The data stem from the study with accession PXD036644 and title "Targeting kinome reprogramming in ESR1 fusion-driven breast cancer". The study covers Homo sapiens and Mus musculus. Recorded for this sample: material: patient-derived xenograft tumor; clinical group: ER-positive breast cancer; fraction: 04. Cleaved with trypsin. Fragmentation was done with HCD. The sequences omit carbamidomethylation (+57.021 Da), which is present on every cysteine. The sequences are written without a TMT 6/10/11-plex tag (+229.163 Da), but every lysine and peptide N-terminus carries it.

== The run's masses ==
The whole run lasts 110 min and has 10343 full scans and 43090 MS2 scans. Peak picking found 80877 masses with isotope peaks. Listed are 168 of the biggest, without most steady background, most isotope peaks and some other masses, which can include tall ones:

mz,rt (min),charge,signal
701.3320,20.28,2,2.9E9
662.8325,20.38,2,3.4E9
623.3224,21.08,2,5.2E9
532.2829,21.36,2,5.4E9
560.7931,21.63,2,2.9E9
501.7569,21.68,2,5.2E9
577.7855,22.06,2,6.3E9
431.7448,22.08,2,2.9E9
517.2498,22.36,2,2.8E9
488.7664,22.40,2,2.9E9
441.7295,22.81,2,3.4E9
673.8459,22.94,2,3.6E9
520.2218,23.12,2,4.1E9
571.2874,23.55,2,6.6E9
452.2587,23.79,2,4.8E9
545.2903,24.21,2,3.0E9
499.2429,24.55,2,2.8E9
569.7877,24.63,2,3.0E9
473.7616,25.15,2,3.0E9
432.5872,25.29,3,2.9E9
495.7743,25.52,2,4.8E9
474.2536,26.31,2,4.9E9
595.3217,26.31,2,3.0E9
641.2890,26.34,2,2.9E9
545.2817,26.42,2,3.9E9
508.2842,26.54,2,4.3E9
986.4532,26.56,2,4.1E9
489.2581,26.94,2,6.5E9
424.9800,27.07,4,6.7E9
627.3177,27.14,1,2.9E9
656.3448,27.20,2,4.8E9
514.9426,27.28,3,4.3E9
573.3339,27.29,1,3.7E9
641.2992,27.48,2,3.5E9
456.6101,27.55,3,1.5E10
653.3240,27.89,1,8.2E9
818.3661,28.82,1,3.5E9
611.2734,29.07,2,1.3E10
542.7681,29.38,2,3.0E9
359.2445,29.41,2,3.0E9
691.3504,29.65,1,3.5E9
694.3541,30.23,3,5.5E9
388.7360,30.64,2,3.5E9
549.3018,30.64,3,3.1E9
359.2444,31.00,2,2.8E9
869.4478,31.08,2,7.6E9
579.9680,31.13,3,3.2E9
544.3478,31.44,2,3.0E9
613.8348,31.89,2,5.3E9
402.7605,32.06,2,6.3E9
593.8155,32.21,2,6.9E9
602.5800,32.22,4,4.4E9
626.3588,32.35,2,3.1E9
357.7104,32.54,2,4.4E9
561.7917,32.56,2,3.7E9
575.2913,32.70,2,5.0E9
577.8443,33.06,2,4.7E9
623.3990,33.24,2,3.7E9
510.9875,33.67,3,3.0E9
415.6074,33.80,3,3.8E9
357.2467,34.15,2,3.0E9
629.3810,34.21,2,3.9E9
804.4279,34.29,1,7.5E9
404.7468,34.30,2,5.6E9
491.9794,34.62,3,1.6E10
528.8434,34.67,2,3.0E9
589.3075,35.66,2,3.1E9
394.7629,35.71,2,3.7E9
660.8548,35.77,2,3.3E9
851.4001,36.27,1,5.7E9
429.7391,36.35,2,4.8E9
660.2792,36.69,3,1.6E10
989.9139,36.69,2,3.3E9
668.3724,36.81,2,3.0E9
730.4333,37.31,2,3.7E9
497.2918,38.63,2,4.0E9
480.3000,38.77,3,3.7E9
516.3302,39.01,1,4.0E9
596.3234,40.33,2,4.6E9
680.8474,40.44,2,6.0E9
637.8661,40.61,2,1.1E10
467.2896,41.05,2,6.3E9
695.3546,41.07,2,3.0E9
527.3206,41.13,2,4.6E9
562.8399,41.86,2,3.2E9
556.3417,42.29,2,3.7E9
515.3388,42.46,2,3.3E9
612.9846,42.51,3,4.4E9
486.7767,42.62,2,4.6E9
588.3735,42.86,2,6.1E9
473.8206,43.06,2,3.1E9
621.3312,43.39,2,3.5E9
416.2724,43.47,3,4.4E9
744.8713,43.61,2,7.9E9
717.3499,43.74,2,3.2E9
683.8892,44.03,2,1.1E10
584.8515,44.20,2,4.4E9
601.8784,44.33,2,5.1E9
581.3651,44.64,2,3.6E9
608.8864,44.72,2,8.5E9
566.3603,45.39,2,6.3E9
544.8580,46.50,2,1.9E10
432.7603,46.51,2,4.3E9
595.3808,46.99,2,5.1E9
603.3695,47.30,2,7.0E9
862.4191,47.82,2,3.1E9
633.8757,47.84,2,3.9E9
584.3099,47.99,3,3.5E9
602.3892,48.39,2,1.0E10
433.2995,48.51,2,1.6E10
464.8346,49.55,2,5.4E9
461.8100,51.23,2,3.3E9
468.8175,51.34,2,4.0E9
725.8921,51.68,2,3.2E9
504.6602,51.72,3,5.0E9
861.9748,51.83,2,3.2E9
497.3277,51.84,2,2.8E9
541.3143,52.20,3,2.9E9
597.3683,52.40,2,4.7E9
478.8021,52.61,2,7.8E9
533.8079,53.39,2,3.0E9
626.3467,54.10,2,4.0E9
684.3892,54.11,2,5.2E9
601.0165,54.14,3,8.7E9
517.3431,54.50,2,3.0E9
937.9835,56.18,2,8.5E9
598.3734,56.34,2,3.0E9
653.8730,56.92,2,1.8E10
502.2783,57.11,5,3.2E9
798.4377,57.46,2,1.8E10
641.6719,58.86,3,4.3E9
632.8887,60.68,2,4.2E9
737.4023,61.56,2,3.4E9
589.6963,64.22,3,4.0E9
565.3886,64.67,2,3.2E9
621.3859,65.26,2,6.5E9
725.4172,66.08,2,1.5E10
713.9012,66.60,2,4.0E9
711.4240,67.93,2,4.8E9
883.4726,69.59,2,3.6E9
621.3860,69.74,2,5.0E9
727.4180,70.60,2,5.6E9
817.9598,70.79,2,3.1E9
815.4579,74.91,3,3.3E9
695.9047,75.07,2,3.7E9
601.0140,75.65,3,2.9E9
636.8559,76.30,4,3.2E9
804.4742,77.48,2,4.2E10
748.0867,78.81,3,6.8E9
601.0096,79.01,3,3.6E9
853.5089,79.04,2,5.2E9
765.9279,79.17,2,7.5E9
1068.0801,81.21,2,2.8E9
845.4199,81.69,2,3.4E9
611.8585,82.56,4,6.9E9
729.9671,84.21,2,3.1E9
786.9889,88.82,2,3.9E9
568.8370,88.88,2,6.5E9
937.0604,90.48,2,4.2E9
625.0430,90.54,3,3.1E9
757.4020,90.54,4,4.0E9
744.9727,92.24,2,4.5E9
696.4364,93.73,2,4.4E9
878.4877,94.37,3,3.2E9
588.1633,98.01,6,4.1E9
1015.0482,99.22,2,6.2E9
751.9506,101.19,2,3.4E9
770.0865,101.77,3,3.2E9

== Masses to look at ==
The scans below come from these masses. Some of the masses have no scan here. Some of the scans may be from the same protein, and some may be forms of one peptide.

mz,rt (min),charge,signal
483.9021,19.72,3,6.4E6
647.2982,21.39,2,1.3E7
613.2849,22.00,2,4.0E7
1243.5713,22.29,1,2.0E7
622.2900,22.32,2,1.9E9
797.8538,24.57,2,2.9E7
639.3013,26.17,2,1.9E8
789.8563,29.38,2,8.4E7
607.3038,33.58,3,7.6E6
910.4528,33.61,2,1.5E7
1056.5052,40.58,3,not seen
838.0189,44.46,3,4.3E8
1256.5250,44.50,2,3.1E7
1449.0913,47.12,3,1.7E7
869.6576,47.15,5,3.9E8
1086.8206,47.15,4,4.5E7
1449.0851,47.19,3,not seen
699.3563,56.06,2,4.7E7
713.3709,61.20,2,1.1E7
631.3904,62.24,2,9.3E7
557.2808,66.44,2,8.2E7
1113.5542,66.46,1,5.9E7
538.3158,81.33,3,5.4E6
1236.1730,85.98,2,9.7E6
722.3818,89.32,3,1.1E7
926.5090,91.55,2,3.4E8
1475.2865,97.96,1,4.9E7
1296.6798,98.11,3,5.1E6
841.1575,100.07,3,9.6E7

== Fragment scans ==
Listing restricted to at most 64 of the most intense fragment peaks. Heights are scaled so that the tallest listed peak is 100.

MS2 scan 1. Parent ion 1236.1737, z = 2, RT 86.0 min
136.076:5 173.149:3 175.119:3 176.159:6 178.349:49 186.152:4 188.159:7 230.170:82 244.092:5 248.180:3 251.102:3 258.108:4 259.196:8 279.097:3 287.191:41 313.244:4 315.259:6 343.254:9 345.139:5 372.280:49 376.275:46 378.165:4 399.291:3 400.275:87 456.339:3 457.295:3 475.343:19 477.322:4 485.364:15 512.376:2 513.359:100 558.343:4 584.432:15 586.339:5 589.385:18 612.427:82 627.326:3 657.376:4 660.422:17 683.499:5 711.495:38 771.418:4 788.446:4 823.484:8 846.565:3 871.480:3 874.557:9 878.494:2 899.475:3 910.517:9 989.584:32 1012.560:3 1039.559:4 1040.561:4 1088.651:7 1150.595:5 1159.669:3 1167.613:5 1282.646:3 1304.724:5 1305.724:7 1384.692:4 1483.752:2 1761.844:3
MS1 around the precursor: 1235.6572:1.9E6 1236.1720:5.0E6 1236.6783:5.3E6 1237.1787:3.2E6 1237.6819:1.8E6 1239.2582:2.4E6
Fragment matches:
y1 +K	376.275
y2 +V	475.343
y3 +N	589.385
y4 +A	660.422
y5 +Y	823.484
y6 +S	910.517
y7 +E	1039.559
y8 +Q	1167.613
y9 +D	1282.646
b1 +G	287.191
b2 +I	400.275
b3 +I	513.359
b4 +V	612.427
b5 +V	711.495
b6 +Y	874.557
b7 +D	989.584
b8 +V	1088.651
b10 +TD	1304.724
y8-NH3	1150.595
a1	259.196
a2	372.280
a3	485.364
a4	584.432
a5	683.499
a6	846.565
internal DQ	244.092
internal SY	251.102
internal QE	258.108
internal YD	279.097
internal TDQ	345.139
internal VYD	378.165
imm(Y)	136.076
cleaved tag	230.170
y7 isotope	1040.561
b10 isotope	1305.724
Assignment: GIIVVYDVTDQESYANVK (0.99)
Protein: Ras-related protein Rab-1B (RAB1B, Q9H0U4, Homo sapiens)

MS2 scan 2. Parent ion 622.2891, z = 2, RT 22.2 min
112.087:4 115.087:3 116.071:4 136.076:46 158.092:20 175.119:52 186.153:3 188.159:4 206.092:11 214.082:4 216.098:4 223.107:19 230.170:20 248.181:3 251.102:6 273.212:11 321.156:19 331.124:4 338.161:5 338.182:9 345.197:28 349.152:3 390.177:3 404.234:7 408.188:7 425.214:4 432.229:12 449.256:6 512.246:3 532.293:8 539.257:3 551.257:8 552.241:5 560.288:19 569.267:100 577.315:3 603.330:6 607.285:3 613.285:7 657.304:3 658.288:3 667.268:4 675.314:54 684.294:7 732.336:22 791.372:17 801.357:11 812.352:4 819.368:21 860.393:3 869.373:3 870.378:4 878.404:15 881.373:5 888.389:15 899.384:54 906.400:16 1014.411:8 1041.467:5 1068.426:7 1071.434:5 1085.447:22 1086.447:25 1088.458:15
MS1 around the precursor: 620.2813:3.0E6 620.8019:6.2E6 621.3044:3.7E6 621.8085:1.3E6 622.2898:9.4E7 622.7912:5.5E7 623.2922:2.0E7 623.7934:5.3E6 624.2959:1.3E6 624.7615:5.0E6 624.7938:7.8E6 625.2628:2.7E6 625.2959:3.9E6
Fragment matches:
y1 +R	175.119
y2 +Y	338.182
y3 +S	425.214
y4 +S	512.246
y5 +G	569.267
y6 +D	684.294
y7 +Q	812.352
y8 +S	899.384
b1 +D	345.197
b2 +S	432.229
b3 +Q	560.288
b4 +D	675.314
b5 +G	732.336
b6 +S	819.368
b7 +S	906.400
y1-NH3	158.092
y2-NH3	321.156
y3-NH3	408.188
y5-H2O	551.257
y5-NH3	552.241
y6-NH3	667.268
y8-H2O	881.373
b4-H2O	657.304
b4-NH3	658.288
b6-H2O	801.357
b7-H2O	888.389
a2	404.234
a3	532.293
a6	791.372
a7	878.404
p-H2O(2+)	613.285
internal SQ	216.098
internal SY-CO	223.107
internal SY	251.102
internal SQD	331.124
imm(R-NH3)	112.087
imm(Y)	136.076
cleaved tag	230.170
Assignment: DSQDGSSYR (0.99)
Protein: LIM and SH3 domain protein 1 (LASP1, Q14847, Homo sapiens)

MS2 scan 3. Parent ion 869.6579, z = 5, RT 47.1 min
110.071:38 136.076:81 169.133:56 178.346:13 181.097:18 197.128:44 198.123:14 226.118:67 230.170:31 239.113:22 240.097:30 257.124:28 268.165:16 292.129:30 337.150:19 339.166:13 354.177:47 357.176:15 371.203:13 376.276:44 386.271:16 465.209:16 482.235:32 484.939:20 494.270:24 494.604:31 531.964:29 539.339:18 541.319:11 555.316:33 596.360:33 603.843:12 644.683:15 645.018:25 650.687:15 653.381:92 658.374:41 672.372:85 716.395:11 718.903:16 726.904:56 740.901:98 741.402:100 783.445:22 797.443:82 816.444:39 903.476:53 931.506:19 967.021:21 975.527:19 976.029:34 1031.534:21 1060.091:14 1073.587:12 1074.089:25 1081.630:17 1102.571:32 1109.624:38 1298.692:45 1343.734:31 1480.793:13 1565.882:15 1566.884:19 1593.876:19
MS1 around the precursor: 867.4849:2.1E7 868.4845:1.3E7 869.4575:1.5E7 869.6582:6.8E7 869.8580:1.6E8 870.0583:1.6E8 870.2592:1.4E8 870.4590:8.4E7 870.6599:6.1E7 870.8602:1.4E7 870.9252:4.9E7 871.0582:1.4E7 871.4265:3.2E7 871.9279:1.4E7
Fragment matches:
y1 +K	376.276
y2 +Y	539.339
y3 +G	596.360
y4 +G	653.381
y5 +Y	816.444
y6 +S	903.476
y7 +Q	1031.534
y8 +A	1102.571
y10 +PV	1298.692
b1 +R	386.271
b7	1109.624
b7(2+)	555.316
b8(2+) +P	603.843
b9 +H	1343.734
b9(2+)	672.372
b10 +H	1480.793
b10(2+)	740.901
b10(3+)	494.270
b11 +I	1593.876
b11(2+)	797.443
b11(3+)	531.964
b15(2+)	975.527
b15(3+)	650.687
b17(2+) +PV	1073.587
b15-NH3(2+)	967.021
a7	1081.630
a11	1565.882
internal PV-CO	169.133
internal PV	197.128
internal QP-CO	198.123
internal QP	226.118
internal QQ	257.124
internal APV	268.165
internal YQ	292.129
internal QQP	354.177
internal PTSA	357.176
internal QQQP	482.235
imm(H)	110.071
imm(Y)	136.076
cleaved tag	230.170
b10(3+) isotope	494.604
b10(2+) isotope	741.402
b15(2+) isotope	976.029
b17(2+) isotope	1074.089
a11 isotope	1566.884
Assignment: RPLEQQQPHHIPTSAPVYQQPQQQPVAQSYGGYK (0.99)
Protein: LIM and SH3 domain protein 1 (LASP1, Q14847, Homo sapiens)

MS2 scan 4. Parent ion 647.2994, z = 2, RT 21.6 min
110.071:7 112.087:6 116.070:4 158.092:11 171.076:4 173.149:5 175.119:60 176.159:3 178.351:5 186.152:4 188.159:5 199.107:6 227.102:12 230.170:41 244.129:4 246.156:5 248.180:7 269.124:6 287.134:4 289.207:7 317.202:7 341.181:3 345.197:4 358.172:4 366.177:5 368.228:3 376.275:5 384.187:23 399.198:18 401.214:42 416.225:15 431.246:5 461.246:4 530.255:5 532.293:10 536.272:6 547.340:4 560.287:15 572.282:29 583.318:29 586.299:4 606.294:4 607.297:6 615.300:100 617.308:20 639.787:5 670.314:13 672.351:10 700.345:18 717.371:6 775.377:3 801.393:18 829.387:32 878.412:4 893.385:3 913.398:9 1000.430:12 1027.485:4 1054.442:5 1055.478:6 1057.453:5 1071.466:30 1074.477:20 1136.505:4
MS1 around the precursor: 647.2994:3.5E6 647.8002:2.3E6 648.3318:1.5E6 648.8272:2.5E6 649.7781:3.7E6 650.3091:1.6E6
Fragment matches:
y1 +R	175.119
y3 +PE	401.214
y4 +E	530.255
b1 +S	317.202
b3 +GG	431.246
b4 +E	560.287
b5 +G	617.308
b7 +M[Oxidation]E	893.385
y1-NH3	158.092
y2-NH3	287.134
y3-NH3	384.187
y6-CH4SO	670.314
y9-CH4SO	913.398
b6-CH4SO	700.345
b7-CH4SO	829.387
b9-CH4SO	1055.478
a1	289.207
a4	532.293
p-CH4SO(2+)	615.300
imm(R-NH3)	112.087
cleaved tag	230.170
Assignment: SGGEGM[Oxidation]EPER (0.99)
Protein: LIM and SH3 domain protein 1 (LASP1, Q14847, Homo sapiens)

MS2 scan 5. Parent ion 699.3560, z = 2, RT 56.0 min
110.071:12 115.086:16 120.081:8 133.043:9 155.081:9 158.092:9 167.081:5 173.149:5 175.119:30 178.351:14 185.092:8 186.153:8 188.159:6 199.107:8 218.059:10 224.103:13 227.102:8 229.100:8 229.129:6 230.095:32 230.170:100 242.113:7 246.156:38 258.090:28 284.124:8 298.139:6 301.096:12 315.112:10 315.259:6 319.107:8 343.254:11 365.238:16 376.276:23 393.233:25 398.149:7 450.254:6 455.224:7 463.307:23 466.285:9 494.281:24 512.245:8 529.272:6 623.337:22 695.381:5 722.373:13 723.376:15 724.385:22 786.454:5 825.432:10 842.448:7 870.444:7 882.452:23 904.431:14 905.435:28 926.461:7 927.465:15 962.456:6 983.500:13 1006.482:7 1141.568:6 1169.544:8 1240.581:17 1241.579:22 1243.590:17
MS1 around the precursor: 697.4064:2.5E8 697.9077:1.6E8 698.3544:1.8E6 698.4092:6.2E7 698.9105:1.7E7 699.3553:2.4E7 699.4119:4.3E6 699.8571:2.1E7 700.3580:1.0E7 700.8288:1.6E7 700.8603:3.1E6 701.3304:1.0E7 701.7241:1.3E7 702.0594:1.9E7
Fragment matches:
y1 +R	175.119
y2 +A	246.156
y5 +GPE	529.272
y8 +PMF	904.431
b1 +Y	393.233
b2 +T	494.281
b4 +PM	722.373
b6 +FG	926.461
y1-NH3	158.092
y2-NH3	229.129
y4-NH3	455.224
y5-NH3	512.245
a1	365.238
a2	466.285
internal GPE	284.124
internal PEA	298.139
imm(F)	120.081
cleaved tag	230.170
Assignment: YTPMFGPEAR (0.99)
Protein: Sphingomyelin phosphodiesterase 4 (SMPD4, Q9NXE4, Homo sapiens)

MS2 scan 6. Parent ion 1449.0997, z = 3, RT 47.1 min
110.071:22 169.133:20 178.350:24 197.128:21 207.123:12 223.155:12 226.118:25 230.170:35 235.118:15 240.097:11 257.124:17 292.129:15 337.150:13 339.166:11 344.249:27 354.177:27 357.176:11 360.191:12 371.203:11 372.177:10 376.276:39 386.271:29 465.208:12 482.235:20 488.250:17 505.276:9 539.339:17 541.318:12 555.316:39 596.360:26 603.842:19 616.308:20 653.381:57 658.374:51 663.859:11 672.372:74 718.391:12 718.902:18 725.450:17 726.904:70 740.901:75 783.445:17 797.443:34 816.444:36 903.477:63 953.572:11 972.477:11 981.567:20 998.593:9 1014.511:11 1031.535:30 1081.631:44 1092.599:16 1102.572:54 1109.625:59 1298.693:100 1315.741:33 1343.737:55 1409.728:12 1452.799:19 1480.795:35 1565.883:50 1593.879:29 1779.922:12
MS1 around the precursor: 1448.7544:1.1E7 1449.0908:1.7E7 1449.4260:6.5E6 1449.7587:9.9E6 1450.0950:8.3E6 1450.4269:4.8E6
Fragment matches:
y1 +K	376.276
y2 +Y	539.339
y3 +G	596.360
y4 +G	653.381
y5 +Y	816.444
y6 +S	903.477
y7 +Q	1031.535
y8 +A	1102.572
y10 +PV	1298.693
y14	1779.922
b1 +R	386.271
b4 +PLE	725.450
b6 +QQ	981.567
b7 +Q	1109.625
b7(2+)	555.316
b8(2+) +P	603.842
b9 +H	1343.737
b9(2+)	672.372
b10 +H	1480.795
b10(2+)	740.901
b11 +I	1593.879
b11(2+)	797.443
y7-NH3	1014.511
y11-NH3	1409.728
b7-NH3	1092.599
b9-NH3(2+)	663.859
a6	953.572
a7	1081.631
a9	1315.741
a10	1452.799
a11	1565.883
internal PV-CO	169.133
internal PV	197.128
internal PH-CO	207.123
internal QP	226.118
internal PH	235.118
internal QQ	257.124
internal YQ	292.129
internal QQP	354.177
internal PTSA	357.176
internal PVY	360.191
internal PHH	372.177
internal QQQP	482.235
internal PVYQ	488.250
internal PVYQQ	616.308
imm(H)	110.071
cleaved tag	230.170
Assignment: RPLEQQQPHHIPTSAPVYQQPQQQPVAQSYGGYK as its M+1 isotope (0.95)
Protein: LIM and SH3 domain protein 1 (LASP1, Q14847, Homo sapiens)

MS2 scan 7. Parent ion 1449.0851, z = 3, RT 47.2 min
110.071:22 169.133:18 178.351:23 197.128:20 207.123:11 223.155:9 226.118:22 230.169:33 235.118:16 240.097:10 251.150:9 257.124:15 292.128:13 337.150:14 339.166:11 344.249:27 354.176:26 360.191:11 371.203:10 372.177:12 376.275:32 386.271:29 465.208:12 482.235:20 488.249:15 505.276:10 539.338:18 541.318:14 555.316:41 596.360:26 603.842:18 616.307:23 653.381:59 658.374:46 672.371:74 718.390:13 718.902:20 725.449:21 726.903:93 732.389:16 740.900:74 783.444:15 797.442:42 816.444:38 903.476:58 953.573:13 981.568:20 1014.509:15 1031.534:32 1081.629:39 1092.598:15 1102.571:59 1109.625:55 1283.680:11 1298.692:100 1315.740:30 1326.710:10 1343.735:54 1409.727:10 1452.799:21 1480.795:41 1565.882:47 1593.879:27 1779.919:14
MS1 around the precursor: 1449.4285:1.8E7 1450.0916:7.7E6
Fragment matches:
y1 +K	376.275
y2 +Y	539.338
y3 +G	596.360
y4 +G	653.381
y5 +Y	816.444
y6 +S	903.476
y7 +Q	1031.534
y8 +A	1102.571
y10 +PV	1298.692
y14	1779.919
b1 +R	386.271
b4 +PLE	725.449
b6 +QQ	981.568
b7 +Q	1109.625
b7(2+)	555.316
b8(2+) +P	603.842
b9 +H	1343.735
b9(2+)	672.371
b10 +H	1480.795
b10(2+)	740.900
b11 +I	1593.879
b11(2+)	797.442
b20(2+)	1283.680
y7-NH3	1014.509
y11-NH3	1409.727
b7-NH3	1092.598
b9-NH3	1326.710
b10-NH3(2+)	732.389
a6	953.573
a7	1081.629
a9	1315.740
a10	1452.799
a11	1565.882
internal PV-CO	169.133
internal PV	197.128
internal PH-CO	207.123
internal HI-CO	223.155
internal QP	226.118
internal PH	235.118
internal HI	251.150
internal QQ	257.124
internal QQP	354.176
internal PVY	360.191
internal PHH	372.177
internal QQQP	482.235
imm(H)	110.071
cleaved tag	230.169
Assignment: RPLEQQQPHHIPTSAPVYQ[Deamidated]QPQQQPVAQSYGGYK (0.40); or RPLEQQQPHHIPTSAPVYQQ[Deamidated]PQQQPVAQSYGGYK (0.35); or RPLEQQQPHHIPTSAPVYQQPQQQPVAQSYGGYK as its M+1 isotope (0.10)
Deamidation and a 13C precursor both add about 1 Da.
Protein: LIM and SH3 domain protein 1 (LASP1, Q14847, Homo sapiens)

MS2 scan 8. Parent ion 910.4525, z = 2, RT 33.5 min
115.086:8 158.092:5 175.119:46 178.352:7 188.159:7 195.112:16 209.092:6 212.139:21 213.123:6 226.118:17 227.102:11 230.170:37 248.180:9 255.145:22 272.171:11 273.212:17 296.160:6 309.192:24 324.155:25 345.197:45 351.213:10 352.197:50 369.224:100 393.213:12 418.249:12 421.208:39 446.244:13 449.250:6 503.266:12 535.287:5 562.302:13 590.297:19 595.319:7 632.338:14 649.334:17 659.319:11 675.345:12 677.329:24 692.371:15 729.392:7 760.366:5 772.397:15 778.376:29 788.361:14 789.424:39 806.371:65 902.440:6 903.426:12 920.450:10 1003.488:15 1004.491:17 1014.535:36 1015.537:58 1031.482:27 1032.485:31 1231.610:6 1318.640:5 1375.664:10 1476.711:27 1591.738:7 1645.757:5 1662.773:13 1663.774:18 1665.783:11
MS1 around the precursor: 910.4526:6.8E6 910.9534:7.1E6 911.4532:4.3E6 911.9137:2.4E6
Fragment matches:
y1 +R	175.119
y2 +P	272.171
y3 +P	369.224
y5 +PE	595.319
y6 +P	692.371
y7 +P	789.424
y9 +PQ	1014.535
y12(2+) +SSE	659.319
b1 +D	345.197
b2 +T	446.244
b3 +G	503.266
b4 +S	590.297
b5 +S	677.329
b6 +E	806.371
b7 +P	903.426
b8 +Q	1031.482
y1-NH3	158.092
y2-NH3	255.145
y3-H2O	351.213
y3-NH3	352.197
y6-NH3	675.345
y7-NH3	772.397
b6-H2O	788.361
a2	418.249
a4	562.302
a5	649.334
a6	778.376
a8	1003.488
internal PP	195.112
internal EP-H2O	209.092
internal PQ	226.118
internal EP	227.102
internal PPE	324.155
internal PPPE	421.208
cleaved tag	230.170
a8 isotope	1004.491
b8 isotope	1032.485
Assignment: DTGSSEPQPPPEPPR (0.99)
Protein: Protein phosphatase 1 regulatory subunit 37 (PPP1R37, O75864, Homo sapiens)

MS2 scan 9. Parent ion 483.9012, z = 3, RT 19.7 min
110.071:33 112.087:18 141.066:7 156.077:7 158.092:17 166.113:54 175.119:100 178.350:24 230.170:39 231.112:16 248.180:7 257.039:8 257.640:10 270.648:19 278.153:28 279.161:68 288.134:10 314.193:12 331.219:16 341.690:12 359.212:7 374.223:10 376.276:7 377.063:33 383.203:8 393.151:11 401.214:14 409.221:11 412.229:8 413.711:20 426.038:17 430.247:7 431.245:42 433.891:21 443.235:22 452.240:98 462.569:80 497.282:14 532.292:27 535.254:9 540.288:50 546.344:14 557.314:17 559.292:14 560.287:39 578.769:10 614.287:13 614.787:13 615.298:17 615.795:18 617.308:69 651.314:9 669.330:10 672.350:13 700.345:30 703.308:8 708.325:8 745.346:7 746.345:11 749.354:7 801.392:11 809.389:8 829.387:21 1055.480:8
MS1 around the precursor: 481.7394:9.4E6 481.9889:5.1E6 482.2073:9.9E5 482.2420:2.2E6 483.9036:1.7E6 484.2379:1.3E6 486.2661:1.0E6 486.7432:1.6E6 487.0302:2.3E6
Compared with scan 4, the neutral mass is about 156.10 Da heavier. Recurring here: scan 4's b3, b4, b5 and y1. Moved by the same mass: that scan's y3 to 557.314 (y4 here).
Fragment matches:
y1 +R	175.119
y2 +R	331.219
y2(2+)	166.113
y4 +PE	557.314
y4(2+)	279.161
b2 +SG	374.223
b3 +G	431.245
b4 +E	560.287
b5 +G	617.308
y1-NH3	158.092
y2-NH3	314.193
y3-NH3	443.235
y4-NH3	540.288
y4-NH3(2+)	270.648
y5-NH3	669.330
b6-CH4SO	700.345
b7-CH4SO	829.387
b9-CH4SO	1055.480
a4	532.292
p-CH4SO(3+)	462.569
internal PER	383.203
imm(R-NH3)	112.087
cleaved tag	230.170
Assignment: SGGEGM[Oxidation]EPERR (0.99)
Protein: LIM and SH3 domain protein 1 (LASP1, Q14847, Homo sapiens)

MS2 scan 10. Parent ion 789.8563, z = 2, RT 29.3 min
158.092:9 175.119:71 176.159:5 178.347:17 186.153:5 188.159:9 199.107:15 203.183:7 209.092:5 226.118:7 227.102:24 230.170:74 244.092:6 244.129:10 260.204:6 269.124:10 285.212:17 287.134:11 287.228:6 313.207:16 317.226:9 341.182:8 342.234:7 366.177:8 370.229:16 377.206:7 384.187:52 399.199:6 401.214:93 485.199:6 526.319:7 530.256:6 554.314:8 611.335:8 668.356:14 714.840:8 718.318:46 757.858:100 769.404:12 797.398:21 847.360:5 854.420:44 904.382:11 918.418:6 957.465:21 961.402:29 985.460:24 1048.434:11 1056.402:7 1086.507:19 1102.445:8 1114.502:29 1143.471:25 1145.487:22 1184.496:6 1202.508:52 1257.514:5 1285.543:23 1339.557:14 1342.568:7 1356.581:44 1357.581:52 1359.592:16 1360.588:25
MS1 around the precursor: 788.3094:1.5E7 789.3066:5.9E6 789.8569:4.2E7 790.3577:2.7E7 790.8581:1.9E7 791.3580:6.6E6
Against scan 4, this peptide measures about 285.11 Da heavier. The peaks in common include scan 4's y1, y3 and y4.
Fragment matches:
y1 +R	175.119
y3 +PE	401.214
y4 +E	530.256
y6 +GM	718.318
y7 +E	847.360
y8 +G	904.382
y9 +G	961.402
y10 +S	1048.434
y11 +P	1145.487
y12 +G	1202.508
b1 +M[Oxidation]	377.206
b8	918.418
y1-NH3	158.092
y2-NH3	287.134
y3-NH3	384.187
y12-H2O	1184.496
b2-CH4SO	370.229
b4-CH4SO	554.314
b5-CH4SO	611.335
b6-CH4SO	668.356
b7-CH4SO	797.398
b8-CH4SO	854.420
b9-CH4SO	985.460
b10-CH4SO	1114.502
p-CH4SO(2+)	757.858
internal GGE	244.092
internal PSGGEG	485.199
cleaved tag	230.170
Assignment: M[Oxidation]GPSGGEGMEPER (0.99)
Protein: LIM and SH3 domain protein 1 (LASP1, Q14847, Homo sapiens)

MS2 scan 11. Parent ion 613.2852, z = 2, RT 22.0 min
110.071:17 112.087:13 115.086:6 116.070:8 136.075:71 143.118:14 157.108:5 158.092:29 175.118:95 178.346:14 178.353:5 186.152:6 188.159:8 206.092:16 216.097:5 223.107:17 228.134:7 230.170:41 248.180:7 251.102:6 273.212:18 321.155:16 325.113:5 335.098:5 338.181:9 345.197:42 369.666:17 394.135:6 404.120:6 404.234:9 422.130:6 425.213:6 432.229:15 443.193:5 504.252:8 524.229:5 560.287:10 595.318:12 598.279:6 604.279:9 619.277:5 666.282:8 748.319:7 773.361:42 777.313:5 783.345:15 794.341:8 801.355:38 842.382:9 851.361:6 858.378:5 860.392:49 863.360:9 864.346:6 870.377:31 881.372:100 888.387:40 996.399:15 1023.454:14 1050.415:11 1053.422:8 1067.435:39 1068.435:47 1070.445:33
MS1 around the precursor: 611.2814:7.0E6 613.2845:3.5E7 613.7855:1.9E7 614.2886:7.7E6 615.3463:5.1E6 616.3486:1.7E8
Compared with scan 2, this peptide measures about 18.01 Da lighter. Shared peaks include that scan's b1, b2, b3, y1, y2 and y3. Moved by the same mass: that scan's b6 to 801.355, b7 to 888.387, y6 to 666.282, y7 to 794.341, y8 to 881.372.
Fragment matches:
y1 +R	175.118
y2 +Y	338.181
y3 +S	425.213
y6 +D[Dehydrated]GS	666.282
y7 +Q	794.341
y8 +S	881.372
b1 +D	345.197
b2 +S	432.229
b3 +Q	560.287
b6 +D[Dehydrated]GS	801.355
b7 +S	888.387
y1-H2O	157.108
y1-NH3	158.092
y2-NH3	321.155
y7-NH3	777.313
y8-H2O	863.360
y8-NH3	864.346
b6-H2O	783.345
b7-H2O	870.377
a2	404.234
a6	773.361
a7	860.392
p-H2O(2+)	604.279
internal SQ	216.097
internal SY-CO	223.107
internal SY	251.102
imm(R-NH3)	112.087
imm(Y)	136.075
cleaved tag	230.170
Assignment: DSQD[Dehydrated]GSSYR (0.75); or DSQDGS[Dehydrated]SYR (0.15)
These differ only in where the modification sits.
Protein: LIM and SH3 domain protein 1 (LASP1, Q14847, Homo sapiens)

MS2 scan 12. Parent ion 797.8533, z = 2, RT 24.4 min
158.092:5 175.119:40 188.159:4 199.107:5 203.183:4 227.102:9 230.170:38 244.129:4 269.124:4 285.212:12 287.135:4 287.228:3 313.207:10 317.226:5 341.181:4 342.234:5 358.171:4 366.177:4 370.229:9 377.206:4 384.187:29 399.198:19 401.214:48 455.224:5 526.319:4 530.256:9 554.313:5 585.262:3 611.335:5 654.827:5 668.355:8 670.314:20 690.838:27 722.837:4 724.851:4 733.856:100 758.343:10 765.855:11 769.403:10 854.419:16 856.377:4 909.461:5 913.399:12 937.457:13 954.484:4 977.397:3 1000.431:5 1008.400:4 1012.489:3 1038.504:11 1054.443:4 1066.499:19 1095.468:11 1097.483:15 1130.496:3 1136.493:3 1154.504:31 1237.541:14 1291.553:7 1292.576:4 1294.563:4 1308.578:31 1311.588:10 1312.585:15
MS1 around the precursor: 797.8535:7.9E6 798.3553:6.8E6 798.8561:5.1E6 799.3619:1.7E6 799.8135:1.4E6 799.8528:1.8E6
Compared with scan 10, the neutral mass is about 15.99 Da heavier. Shared peaks include that scan's b1, y1, y3 and y4. Shifted by that mass: that scan's y9 to 977.397.
Fragment matches:
y1 +R	175.119
y3 +PE	401.214
y4 +E	530.256
y9	977.397
b1 +M[Oxidation]	377.206
b11	1291.553
y1-NH3	158.092
y2-NH3	287.135
y3-NH3	384.187
y6-CH4SO	670.314
y8-CH4SO	856.377
y9-CH4SO	913.399
y10-CH4SO	1000.431
y11-CH4SO	1097.483
y12-CH4SO	1154.504
b2-CH4SO	370.229
b4-CH4SO	554.313
b5-CH4SO	611.335
b6-CH4SO	668.355
b8-CH4SO	854.419
b10-CH4SO	1130.496
p-CH4SO(2+)	765.855
cleaved tag	230.170
Assignment: M[Oxidation]GPSGGEGM[Oxidation]EPER (0.99)
Protein: LIM and SH3 domain protein 1 (LASP1, Q14847, Homo sapiens)

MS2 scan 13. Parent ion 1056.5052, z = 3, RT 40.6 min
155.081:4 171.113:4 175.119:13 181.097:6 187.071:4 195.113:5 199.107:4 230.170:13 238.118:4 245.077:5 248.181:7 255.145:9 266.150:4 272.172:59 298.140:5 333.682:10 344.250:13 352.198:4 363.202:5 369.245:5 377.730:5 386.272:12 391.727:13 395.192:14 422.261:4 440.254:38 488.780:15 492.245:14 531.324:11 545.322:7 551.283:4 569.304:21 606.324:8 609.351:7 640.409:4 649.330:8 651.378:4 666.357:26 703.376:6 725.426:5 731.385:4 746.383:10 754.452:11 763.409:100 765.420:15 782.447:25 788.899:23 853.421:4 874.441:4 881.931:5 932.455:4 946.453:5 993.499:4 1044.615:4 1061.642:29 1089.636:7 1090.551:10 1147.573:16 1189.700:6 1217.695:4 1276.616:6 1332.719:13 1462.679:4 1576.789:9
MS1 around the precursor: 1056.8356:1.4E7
Fragment matches:
y1 +R	175.119
y2 +P	272.172
y5 +PAE	569.304
y6 +P	666.357
y6(2+)	333.682
y7 +P	763.409
y9 +TE	993.499
y10 +P	1090.551
y11 +G	1147.573
y12 +E	1276.616
y14 +GE	1462.679
b1 +R	386.272
b6	725.426
b7 +G	782.447
b7(2+)	391.727
b8(2+) +P	440.254
b9(2+) +P	488.780
b10 +I	1089.636
b10(2+)	545.322
b11 +Q	1217.695
b11(2+)	609.351
b12 +D	1332.719
b13(2+) +E	731.385
b14 +D	1576.789
b14(2+)	788.899
b15(2+) +E	853.421
b16(2+) +G	881.931
b17(2+) +E	946.453
y2-NH3	255.145
y6-NH3	649.330
y7-NH3	746.383
y8-H2O	874.441
b5-NH3	651.378
b7-NH3	765.420
a7	754.452
a10	1061.642
a11	1189.700
internal PG	155.081
internal PT-CO	171.113
internal PT-H2O	181.097
internal EG	187.071
internal PP	195.113
internal PT	199.107
internal DE	245.077
internal PPA	266.150
internal PAE	298.140
internal PPPA	363.202
internal PPAE	395.192
internal PPPAE	492.245
internal PPIQD	551.283
cleaved tag	230.170
Assignment: RPGGAGGPPIQDEDEGEEGPTEPPPAEPR (0.99)
Protein: Protein phosphatase 1 regulatory subunit 12C (PPP1R12C, Q9BZL4, Homo sapiens)

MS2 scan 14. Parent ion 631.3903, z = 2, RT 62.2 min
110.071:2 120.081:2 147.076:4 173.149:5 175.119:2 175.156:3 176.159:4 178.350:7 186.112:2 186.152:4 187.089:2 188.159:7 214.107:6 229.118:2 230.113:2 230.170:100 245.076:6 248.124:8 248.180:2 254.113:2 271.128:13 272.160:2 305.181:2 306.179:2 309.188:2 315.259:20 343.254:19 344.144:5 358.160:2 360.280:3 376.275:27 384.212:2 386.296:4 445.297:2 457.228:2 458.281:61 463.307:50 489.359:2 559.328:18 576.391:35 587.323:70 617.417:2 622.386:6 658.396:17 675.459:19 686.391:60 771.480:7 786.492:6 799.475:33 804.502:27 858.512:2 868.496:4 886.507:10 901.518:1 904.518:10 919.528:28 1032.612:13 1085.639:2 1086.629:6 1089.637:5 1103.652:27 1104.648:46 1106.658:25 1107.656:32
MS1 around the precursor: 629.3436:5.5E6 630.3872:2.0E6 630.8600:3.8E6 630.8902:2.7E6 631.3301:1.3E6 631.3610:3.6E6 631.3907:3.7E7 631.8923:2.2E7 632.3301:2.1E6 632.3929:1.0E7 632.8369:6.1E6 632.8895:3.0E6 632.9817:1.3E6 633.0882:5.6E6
Fragment matches:
y1 +K	376.275
y2 +S	463.307
y3 +I	576.391
y4 +V	675.459
y5 +E	804.502
y6 +D	919.528
b1 +L	343.254
b2 +D	458.281
b3 +E	587.323
b4 +V	686.391
b5 +I	799.475
b6 +S	886.507
y2-H2O	445.297
y5-H2O	786.492
y6-H2O	901.518
b6-H2O	868.496
a1	315.259
a3	559.328
a4	658.396
a5	771.480
a6	858.512
p-H2O(2+)	622.386
internal EV	229.118
internal DE	245.076
internal DEV	344.144
internal DEVI	457.228
cleaved tag	230.170
Assignment: LDEVISK (0.99)
Protein: Death domain-associated protein 6 (DAXX, Q9UER7, Homo sapiens)

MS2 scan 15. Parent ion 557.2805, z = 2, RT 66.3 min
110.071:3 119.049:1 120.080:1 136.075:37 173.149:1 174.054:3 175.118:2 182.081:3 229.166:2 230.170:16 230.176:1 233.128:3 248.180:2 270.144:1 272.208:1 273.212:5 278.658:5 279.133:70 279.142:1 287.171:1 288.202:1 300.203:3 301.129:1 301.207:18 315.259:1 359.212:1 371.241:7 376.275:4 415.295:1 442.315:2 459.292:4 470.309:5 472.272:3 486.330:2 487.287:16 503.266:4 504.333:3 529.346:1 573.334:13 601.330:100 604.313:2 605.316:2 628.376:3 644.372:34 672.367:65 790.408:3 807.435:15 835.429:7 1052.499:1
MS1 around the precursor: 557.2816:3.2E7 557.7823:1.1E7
Fragment matches:
y1 +Y	182.081
y2 +P	279.133
b1 +A	301.207
b2 +W	487.287
b3 +N	601.330
b4 +A	672.367
b5 +Y	835.429
a1	273.212
a2	459.292
a3	573.334
a4	644.372
a5	807.435
internal WN	301.129
imm(Y)	136.075
cleaved tag	230.170
Assignment: AWNAYPY (0.95)
Protein: Phosphatidylinositol transfer protein beta isoform (Pitpnb, P53811, Mus musculus) (or a close relative)

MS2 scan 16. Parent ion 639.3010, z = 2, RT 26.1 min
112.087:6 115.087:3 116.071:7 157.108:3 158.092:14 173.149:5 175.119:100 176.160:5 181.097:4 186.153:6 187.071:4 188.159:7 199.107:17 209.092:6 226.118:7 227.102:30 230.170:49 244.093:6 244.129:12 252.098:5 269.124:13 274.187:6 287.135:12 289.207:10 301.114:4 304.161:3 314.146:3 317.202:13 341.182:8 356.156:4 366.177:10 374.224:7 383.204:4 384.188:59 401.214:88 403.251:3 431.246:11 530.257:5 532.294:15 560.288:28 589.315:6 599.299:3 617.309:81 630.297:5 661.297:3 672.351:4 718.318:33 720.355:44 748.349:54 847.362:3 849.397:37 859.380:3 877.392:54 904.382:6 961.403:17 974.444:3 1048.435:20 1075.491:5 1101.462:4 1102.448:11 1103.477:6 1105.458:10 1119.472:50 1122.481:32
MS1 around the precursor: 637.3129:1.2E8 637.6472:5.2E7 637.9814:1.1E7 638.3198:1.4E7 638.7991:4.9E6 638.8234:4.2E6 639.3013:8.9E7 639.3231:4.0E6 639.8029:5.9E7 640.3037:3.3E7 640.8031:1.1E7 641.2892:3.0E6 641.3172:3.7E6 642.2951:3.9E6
Against scan 4, the neutral mass is about 16.00 Da lighter. Recurring here: scan 4's b1, b3, b4, b5, y1, y3 and y4. Shifted by that mass: scan 4's b7 to 877.392.
Fragment matches:
y1 +R	175.119
y2 +E	304.161
y3 +P	401.214
y4 +E	530.257
y5 +M	661.297
y6 +G	718.318
y7 +E	847.362
y8 +G	904.382
y9 +G	961.403
b1 +S	317.202
b2 +G	374.224
b3 +G	431.246
b4 +E	560.288
b5 +G	617.309
b6 +M	748.349
b7 +E	877.392
b8 +P	974.444
b9 +E	1103.477
y1-H2O	157.108
y1-NH3	158.092
y2-NH3	287.135
y3-H2O	383.204
y3-NH3	384.188
b5-H2O	599.299
b7-H2O	859.380
a1	289.207
a3	403.251
a4	532.294
a5	589.315
a6	720.355
a7	849.397
a9	1075.491
p-H2O(2+)	630.297
internal GE	187.071
internal EP-CO	199.107
internal EP-H2O	209.092
internal EP	227.102
internal GGE	244.093
internal GGEG	301.114
imm(R-NH3)	112.087
cleaved tag	230.170
Assignment: SGGEGMEPER (0.99)
Protein: LIM and SH3 domain protein 1 (LASP1, Q14847, Homo sapiens)

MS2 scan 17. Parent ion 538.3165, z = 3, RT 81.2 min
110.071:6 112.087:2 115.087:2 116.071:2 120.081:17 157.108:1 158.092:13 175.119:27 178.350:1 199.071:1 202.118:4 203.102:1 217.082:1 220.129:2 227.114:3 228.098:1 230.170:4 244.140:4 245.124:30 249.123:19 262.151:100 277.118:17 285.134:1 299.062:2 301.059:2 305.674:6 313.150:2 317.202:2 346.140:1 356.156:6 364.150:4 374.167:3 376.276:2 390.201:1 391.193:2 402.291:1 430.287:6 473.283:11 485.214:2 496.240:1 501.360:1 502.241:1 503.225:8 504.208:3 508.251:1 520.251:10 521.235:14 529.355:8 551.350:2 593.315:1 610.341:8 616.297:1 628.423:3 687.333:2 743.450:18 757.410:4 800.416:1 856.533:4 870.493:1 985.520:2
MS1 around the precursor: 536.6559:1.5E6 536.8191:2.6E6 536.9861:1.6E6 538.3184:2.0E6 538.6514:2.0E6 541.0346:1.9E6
Fragment matches:
y1 +R	175.119
y4 +GQL	473.283
y5 +H	610.341
y5(2+)	305.674
y6 +F	757.410
y7 +L	870.493
y8 +D	985.520
b1 +S	317.202
b2 +I	430.287
b3 +V	529.355
b4 +V	628.423
b5 +D	743.450
b6 +L	856.533
y1-H2O	157.108
y1-NH3	158.092
y5-NH3	593.315
a2	402.291
a3	501.360
imm(H)	110.071
imm(R-NH3)	112.087
imm(F)	120.081
cleaved tag	230.170
Assignment: SIVVDLFHGQLR (0.99)
Protein: Ubiquitin carboxyl-terminal hydrolase 32 (USP32, Q8NFA0, Homo sapiens)

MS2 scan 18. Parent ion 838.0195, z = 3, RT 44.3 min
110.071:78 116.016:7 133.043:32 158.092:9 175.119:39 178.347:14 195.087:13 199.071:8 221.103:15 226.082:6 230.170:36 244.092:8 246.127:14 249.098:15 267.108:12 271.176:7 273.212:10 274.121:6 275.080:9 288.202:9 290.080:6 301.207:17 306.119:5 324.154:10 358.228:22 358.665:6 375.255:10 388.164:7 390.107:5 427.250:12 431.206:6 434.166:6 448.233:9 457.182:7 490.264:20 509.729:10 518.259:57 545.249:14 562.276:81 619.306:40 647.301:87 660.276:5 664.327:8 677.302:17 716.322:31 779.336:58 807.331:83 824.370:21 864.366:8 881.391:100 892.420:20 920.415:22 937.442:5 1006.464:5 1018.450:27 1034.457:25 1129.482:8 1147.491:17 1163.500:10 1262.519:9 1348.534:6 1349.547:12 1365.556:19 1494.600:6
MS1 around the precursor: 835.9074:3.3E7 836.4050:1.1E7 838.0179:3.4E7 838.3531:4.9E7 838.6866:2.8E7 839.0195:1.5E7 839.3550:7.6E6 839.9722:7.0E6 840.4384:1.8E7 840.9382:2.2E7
Fragment matches:
y1 +R	175.119
y2 +L	288.202
y3 +C	448.233
y4 +N	562.276
y5 +D	677.302
y6 +F	824.370
y7 +G	881.391
y8 +H	1018.450
y8(2+)	509.729
y9 +E	1147.491
y10 +D	1262.519
y11 +S	1349.547
b1 +A	301.207
b2 +G	358.228
b3 +C	518.259
b4 +E	647.301
b5 +C	807.331
b6 +L	920.415
b7 +N	1034.457
b8 +E	1163.500
b10 +SD	1365.556
b11 +E	1494.600
y1-NH3	158.092
y2-NH3	271.176
y3-NH3	431.206
y4-NH3	545.249
y5-NH3	660.276
y7-NH3	864.366
y9-H2O	1129.482
b10-NH3	1348.534
a1	273.212
a3	490.264
a4	619.306
a5	779.336
a6	892.420
a7	1006.464
internal HG	195.087
internal NE-H2O	226.082
internal NE	244.092
internal CL-CO	246.127
internal EH-H2O	249.098
internal EH	267.108
internal CL	274.121
internal NC	275.080
internal CE	290.080
internal CLN	388.164
internal DNC	390.107
internal GFDN	434.166
internal HGFD	457.182
imm(H)	110.071
imm(C(cam))	133.043
cleaved tag	230.170
Assignment: AGCECLNESDEHGFDNCLR (0.99)
Protein: Thioredoxin-like protein 1 (TXNL1, O43396, Homo sapiens)

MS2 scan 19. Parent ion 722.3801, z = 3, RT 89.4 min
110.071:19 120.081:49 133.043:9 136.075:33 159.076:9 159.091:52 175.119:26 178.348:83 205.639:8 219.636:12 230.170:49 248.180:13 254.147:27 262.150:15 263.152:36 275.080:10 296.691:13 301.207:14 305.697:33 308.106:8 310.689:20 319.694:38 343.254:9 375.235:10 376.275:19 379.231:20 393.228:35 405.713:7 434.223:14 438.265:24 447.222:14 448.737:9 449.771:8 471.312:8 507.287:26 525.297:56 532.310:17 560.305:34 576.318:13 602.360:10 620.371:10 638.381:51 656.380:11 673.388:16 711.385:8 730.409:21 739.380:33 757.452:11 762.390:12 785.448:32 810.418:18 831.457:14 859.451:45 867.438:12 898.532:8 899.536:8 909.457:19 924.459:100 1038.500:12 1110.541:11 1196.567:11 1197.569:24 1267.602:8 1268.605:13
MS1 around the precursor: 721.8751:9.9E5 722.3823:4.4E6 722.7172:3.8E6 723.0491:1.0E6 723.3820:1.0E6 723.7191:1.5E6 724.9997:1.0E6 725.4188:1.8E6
Fragment matches:
y1 +R	175.119
y2 +S	262.150
y3 +L	375.235
y5 +NI	602.360
y6 +C	762.390
y7 +F	909.457
y8 +E	1038.500
y10 +SA	1196.567
y11 +A	1267.602
b1 +A	301.207
b2 +H	438.265
b2(2+)	219.636
b3 +S	525.297
b3(2+)	263.152
b4 +L	638.381
b4(2+)	319.694
b5 +F	785.448
b5(2+)	393.228
b6 +L	898.532
b6(2+)	449.771
y16-NH3(2+)	924.459
b3-H2O	507.287
b3-H2O(2+)	254.147
b4-H2O	620.371
b4-H2O(2+)	310.689
a5	757.452
internal AS	159.076
internal CN	275.080
internal FC	308.106
imm(H)	110.071
imm(F)	120.081
imm(C(cam))	133.043
cleaved tag	230.170
b6 isotope	899.536
Assignment: AHSLFLASAEFCNILSR (0.99)
Protein: Death domain-associated protein 6 (DAXX, Q9UER7, Homo sapiens)

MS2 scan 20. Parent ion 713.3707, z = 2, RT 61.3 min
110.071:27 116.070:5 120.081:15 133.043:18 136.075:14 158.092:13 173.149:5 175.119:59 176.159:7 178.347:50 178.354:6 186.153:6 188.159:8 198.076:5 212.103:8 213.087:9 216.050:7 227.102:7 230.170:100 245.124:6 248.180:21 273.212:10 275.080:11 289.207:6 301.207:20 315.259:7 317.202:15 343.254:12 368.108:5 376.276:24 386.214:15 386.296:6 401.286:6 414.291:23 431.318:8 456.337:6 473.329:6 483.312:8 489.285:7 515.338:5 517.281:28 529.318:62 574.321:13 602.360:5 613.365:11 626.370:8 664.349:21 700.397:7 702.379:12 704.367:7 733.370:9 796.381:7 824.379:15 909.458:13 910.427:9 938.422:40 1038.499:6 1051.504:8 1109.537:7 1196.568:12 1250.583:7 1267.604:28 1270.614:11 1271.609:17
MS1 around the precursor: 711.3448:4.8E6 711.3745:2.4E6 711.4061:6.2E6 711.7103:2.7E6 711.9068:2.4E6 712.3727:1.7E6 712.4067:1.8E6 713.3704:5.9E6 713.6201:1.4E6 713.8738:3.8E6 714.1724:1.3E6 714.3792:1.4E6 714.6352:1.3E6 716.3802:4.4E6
Against scan 19, this peptide measures about 739.39 Da lighter. Shared peaks include scan 19's y1, y5, y7 and y8.
Fragment matches:
y1 +R	175.119
y5	602.360
y7 +FC	909.458
y8 +E	1038.499
y9 +A	1109.537
b1 +S	317.202
b3 +AE	517.281
b4 +F	664.349
b5 +C	824.379
b6 +N	938.422
b7 +I	1051.504
y1-NH3	158.092
y2-NH3	245.124
a1	289.207
a3	489.285
a5	796.381
a6	910.427
p-H2O(2+)	704.367
imm(F)	120.081
imm(C(cam))	133.043
cleaved tag	230.170
Assignment: SAEFCNILSR (0.99)
Protein: Death domain-associated protein 6 (DAXX, Q9UER7, Homo sapiens)

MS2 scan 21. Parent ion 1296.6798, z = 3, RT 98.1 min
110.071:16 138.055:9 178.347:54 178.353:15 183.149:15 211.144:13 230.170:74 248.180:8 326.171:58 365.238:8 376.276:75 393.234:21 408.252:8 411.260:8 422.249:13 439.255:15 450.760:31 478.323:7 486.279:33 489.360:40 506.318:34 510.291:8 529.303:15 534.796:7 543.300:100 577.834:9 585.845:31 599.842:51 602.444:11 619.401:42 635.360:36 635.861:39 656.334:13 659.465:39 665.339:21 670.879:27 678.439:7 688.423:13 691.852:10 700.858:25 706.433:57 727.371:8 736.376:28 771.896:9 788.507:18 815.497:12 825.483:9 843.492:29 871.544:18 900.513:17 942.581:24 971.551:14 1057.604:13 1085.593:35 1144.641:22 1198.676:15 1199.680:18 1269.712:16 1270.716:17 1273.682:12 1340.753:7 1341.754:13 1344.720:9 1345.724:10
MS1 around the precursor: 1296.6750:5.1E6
Fragment matches:
y1 +K	376.276
y2 +L	489.360
y3 +L	602.444
y4 +G	659.465
y5 +E	788.507
b1 +Y	393.234
b2 +L	506.318
b3 +L	619.401
b4 +S	706.433
b5 +H	843.492
b5(2+)	422.249
b6 +G	900.513
b6(2+)	450.760
b7 +A	971.551
b7(2+)	486.279
b8 +N	1085.593
b8(2+)	543.300
b9 +I	1198.676
b9(2+)	599.842
b10 +A	1269.712
b10(2+)	635.360
b11 +A	1340.753
b11(2+)	670.879
y6-CH4SO	871.544
y7-CH4SO	942.581
y9-CH4SO	1144.641
y10-CH4SO	1273.682
y11-CH4SO	1344.720
b4-H2O	688.423
b5-H2O	825.483
a1	365.238
a2	478.323
a4	678.439
a5	815.497
a8	1057.604
internal LP-CO	183.149
internal LP	211.144
internal DLP	326.171
internal DLPL	439.255
internal PLDLA	510.291
imm(H)	110.071
cleaved tag	230.170
b10(2+) isotope	635.861
b9 isotope	1199.680
b10 isotope	1270.716
b11 isotope	1341.754
y11-CH4SO isotope	1345.724
Assignment: YLLSHGANIAAVNSDGDLPLDLAESDAM[Oxidation]EGLLK as its M+1 isotope (0.80); or YLLSHGANIAAVNSDGDLP[Oxidation]LDLAESDAMEGLLK as its M+1 isotope (0.15)
These differ only in where the modification sits.
Protein: Protein phosphatase 1 regulatory subunit 12C (PPP1R12C, Q9BZL4, Homo sapiens)

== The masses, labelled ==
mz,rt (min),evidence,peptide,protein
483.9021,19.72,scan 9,SGGEGM[Oxidation]EPERR,LASP1
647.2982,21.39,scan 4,SGGEGM[Oxidation]EPER,LASP1
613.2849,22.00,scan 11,DSQD[Dehydrated]GSSYR (site uncertain),LASP1
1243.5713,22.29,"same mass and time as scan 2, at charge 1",DSQDGSSYR,LASP1
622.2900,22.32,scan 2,DSQDGSSYR,LASP1
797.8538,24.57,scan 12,M[Oxidation]GPSGGEGM[Oxidation]EPER,LASP1
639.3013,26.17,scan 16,SGGEGMEPER,LASP1
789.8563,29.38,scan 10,M[Oxidation]GPSGGEGMEPER,LASP1
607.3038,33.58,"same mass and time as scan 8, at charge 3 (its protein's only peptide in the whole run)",DTGSSEPQPPPEPPR,PPP1R37 (rests on one peptide)
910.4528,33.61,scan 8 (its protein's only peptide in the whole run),DTGSSEPQPPPEPPR,PPP1R37 (rests on one peptide)
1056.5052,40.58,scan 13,RPGGAGGPPIQDEDEGEEGPTEPPPAEPR,PPP1R12C
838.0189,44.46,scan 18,AGCECLNESDEHGFDNCLR,TXNL1
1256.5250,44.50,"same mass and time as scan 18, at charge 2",AGCECLNESDEHGFDNCLR,TXNL1
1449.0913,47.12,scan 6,RPLEQQQPHHIPTSAPVYQQPQQQPVAQSYGGYK as its M+1 isotope,LASP1
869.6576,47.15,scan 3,RPLEQQQPHHIPTSAPVYQQPQQQPVAQSYGGYK,LASP1
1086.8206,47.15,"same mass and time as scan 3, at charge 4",RPLEQQQPHHIPTSAPVYQQPQQQPVAQSYGGYK,LASP1
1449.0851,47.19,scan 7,RPLEQQQPHHIPTSAPVYQ[Deamidated]QPQQQPVAQSYGGYK (uncertain),LASP1
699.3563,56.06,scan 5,YTPMFGPEAR,SMPD4
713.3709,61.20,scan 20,SAEFCNILSR,DAXX
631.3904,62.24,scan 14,LDEVISK,DAXX
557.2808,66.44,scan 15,AWNAYPY,Pitpnb (or a close relative)
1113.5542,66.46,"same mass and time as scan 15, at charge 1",AWNAYPY,Pitpnb (or a close relative)
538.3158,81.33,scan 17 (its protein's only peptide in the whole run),SIVVDLFHGQLR,USP32 (rests on one peptide)
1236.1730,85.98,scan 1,GIIVVYDVTDQESYANVK,RAB1B
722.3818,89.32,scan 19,AHSLFLASAEFCNILSR,DAXX
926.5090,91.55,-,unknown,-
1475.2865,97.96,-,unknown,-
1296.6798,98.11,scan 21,YLLSHGANIAAVNSDGDLPLDLAESDAM[Oxidation]EGLLK as its M+1 isotope (site uncertain),PPP1R12C
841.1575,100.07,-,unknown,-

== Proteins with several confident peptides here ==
- Scans 2, 3, 4, 6, 7, 9, 10, 11, 12 and 16: 5 peptides of LIM and SH3 domain protein 1 (LASP1, Q14847, Homo sapiens). These scans cover residues 131-187 of its 261 residues.
- Scans 13 and 21: 2 peptides of Protein phosphatase 1 regulatory subunit 12C (PPP1R12C, Q9BZL4, Homo sapiens). These scans cover residues 152-184 and 364-392 of its 782 residues.
- Scans 14, 19 and 20: 3 peptides of Death domain-associated protein 6 (DAXX, Q9UER7, Homo sapiens). These scans cover residues 95-111 and 372-378 of its 740 residues.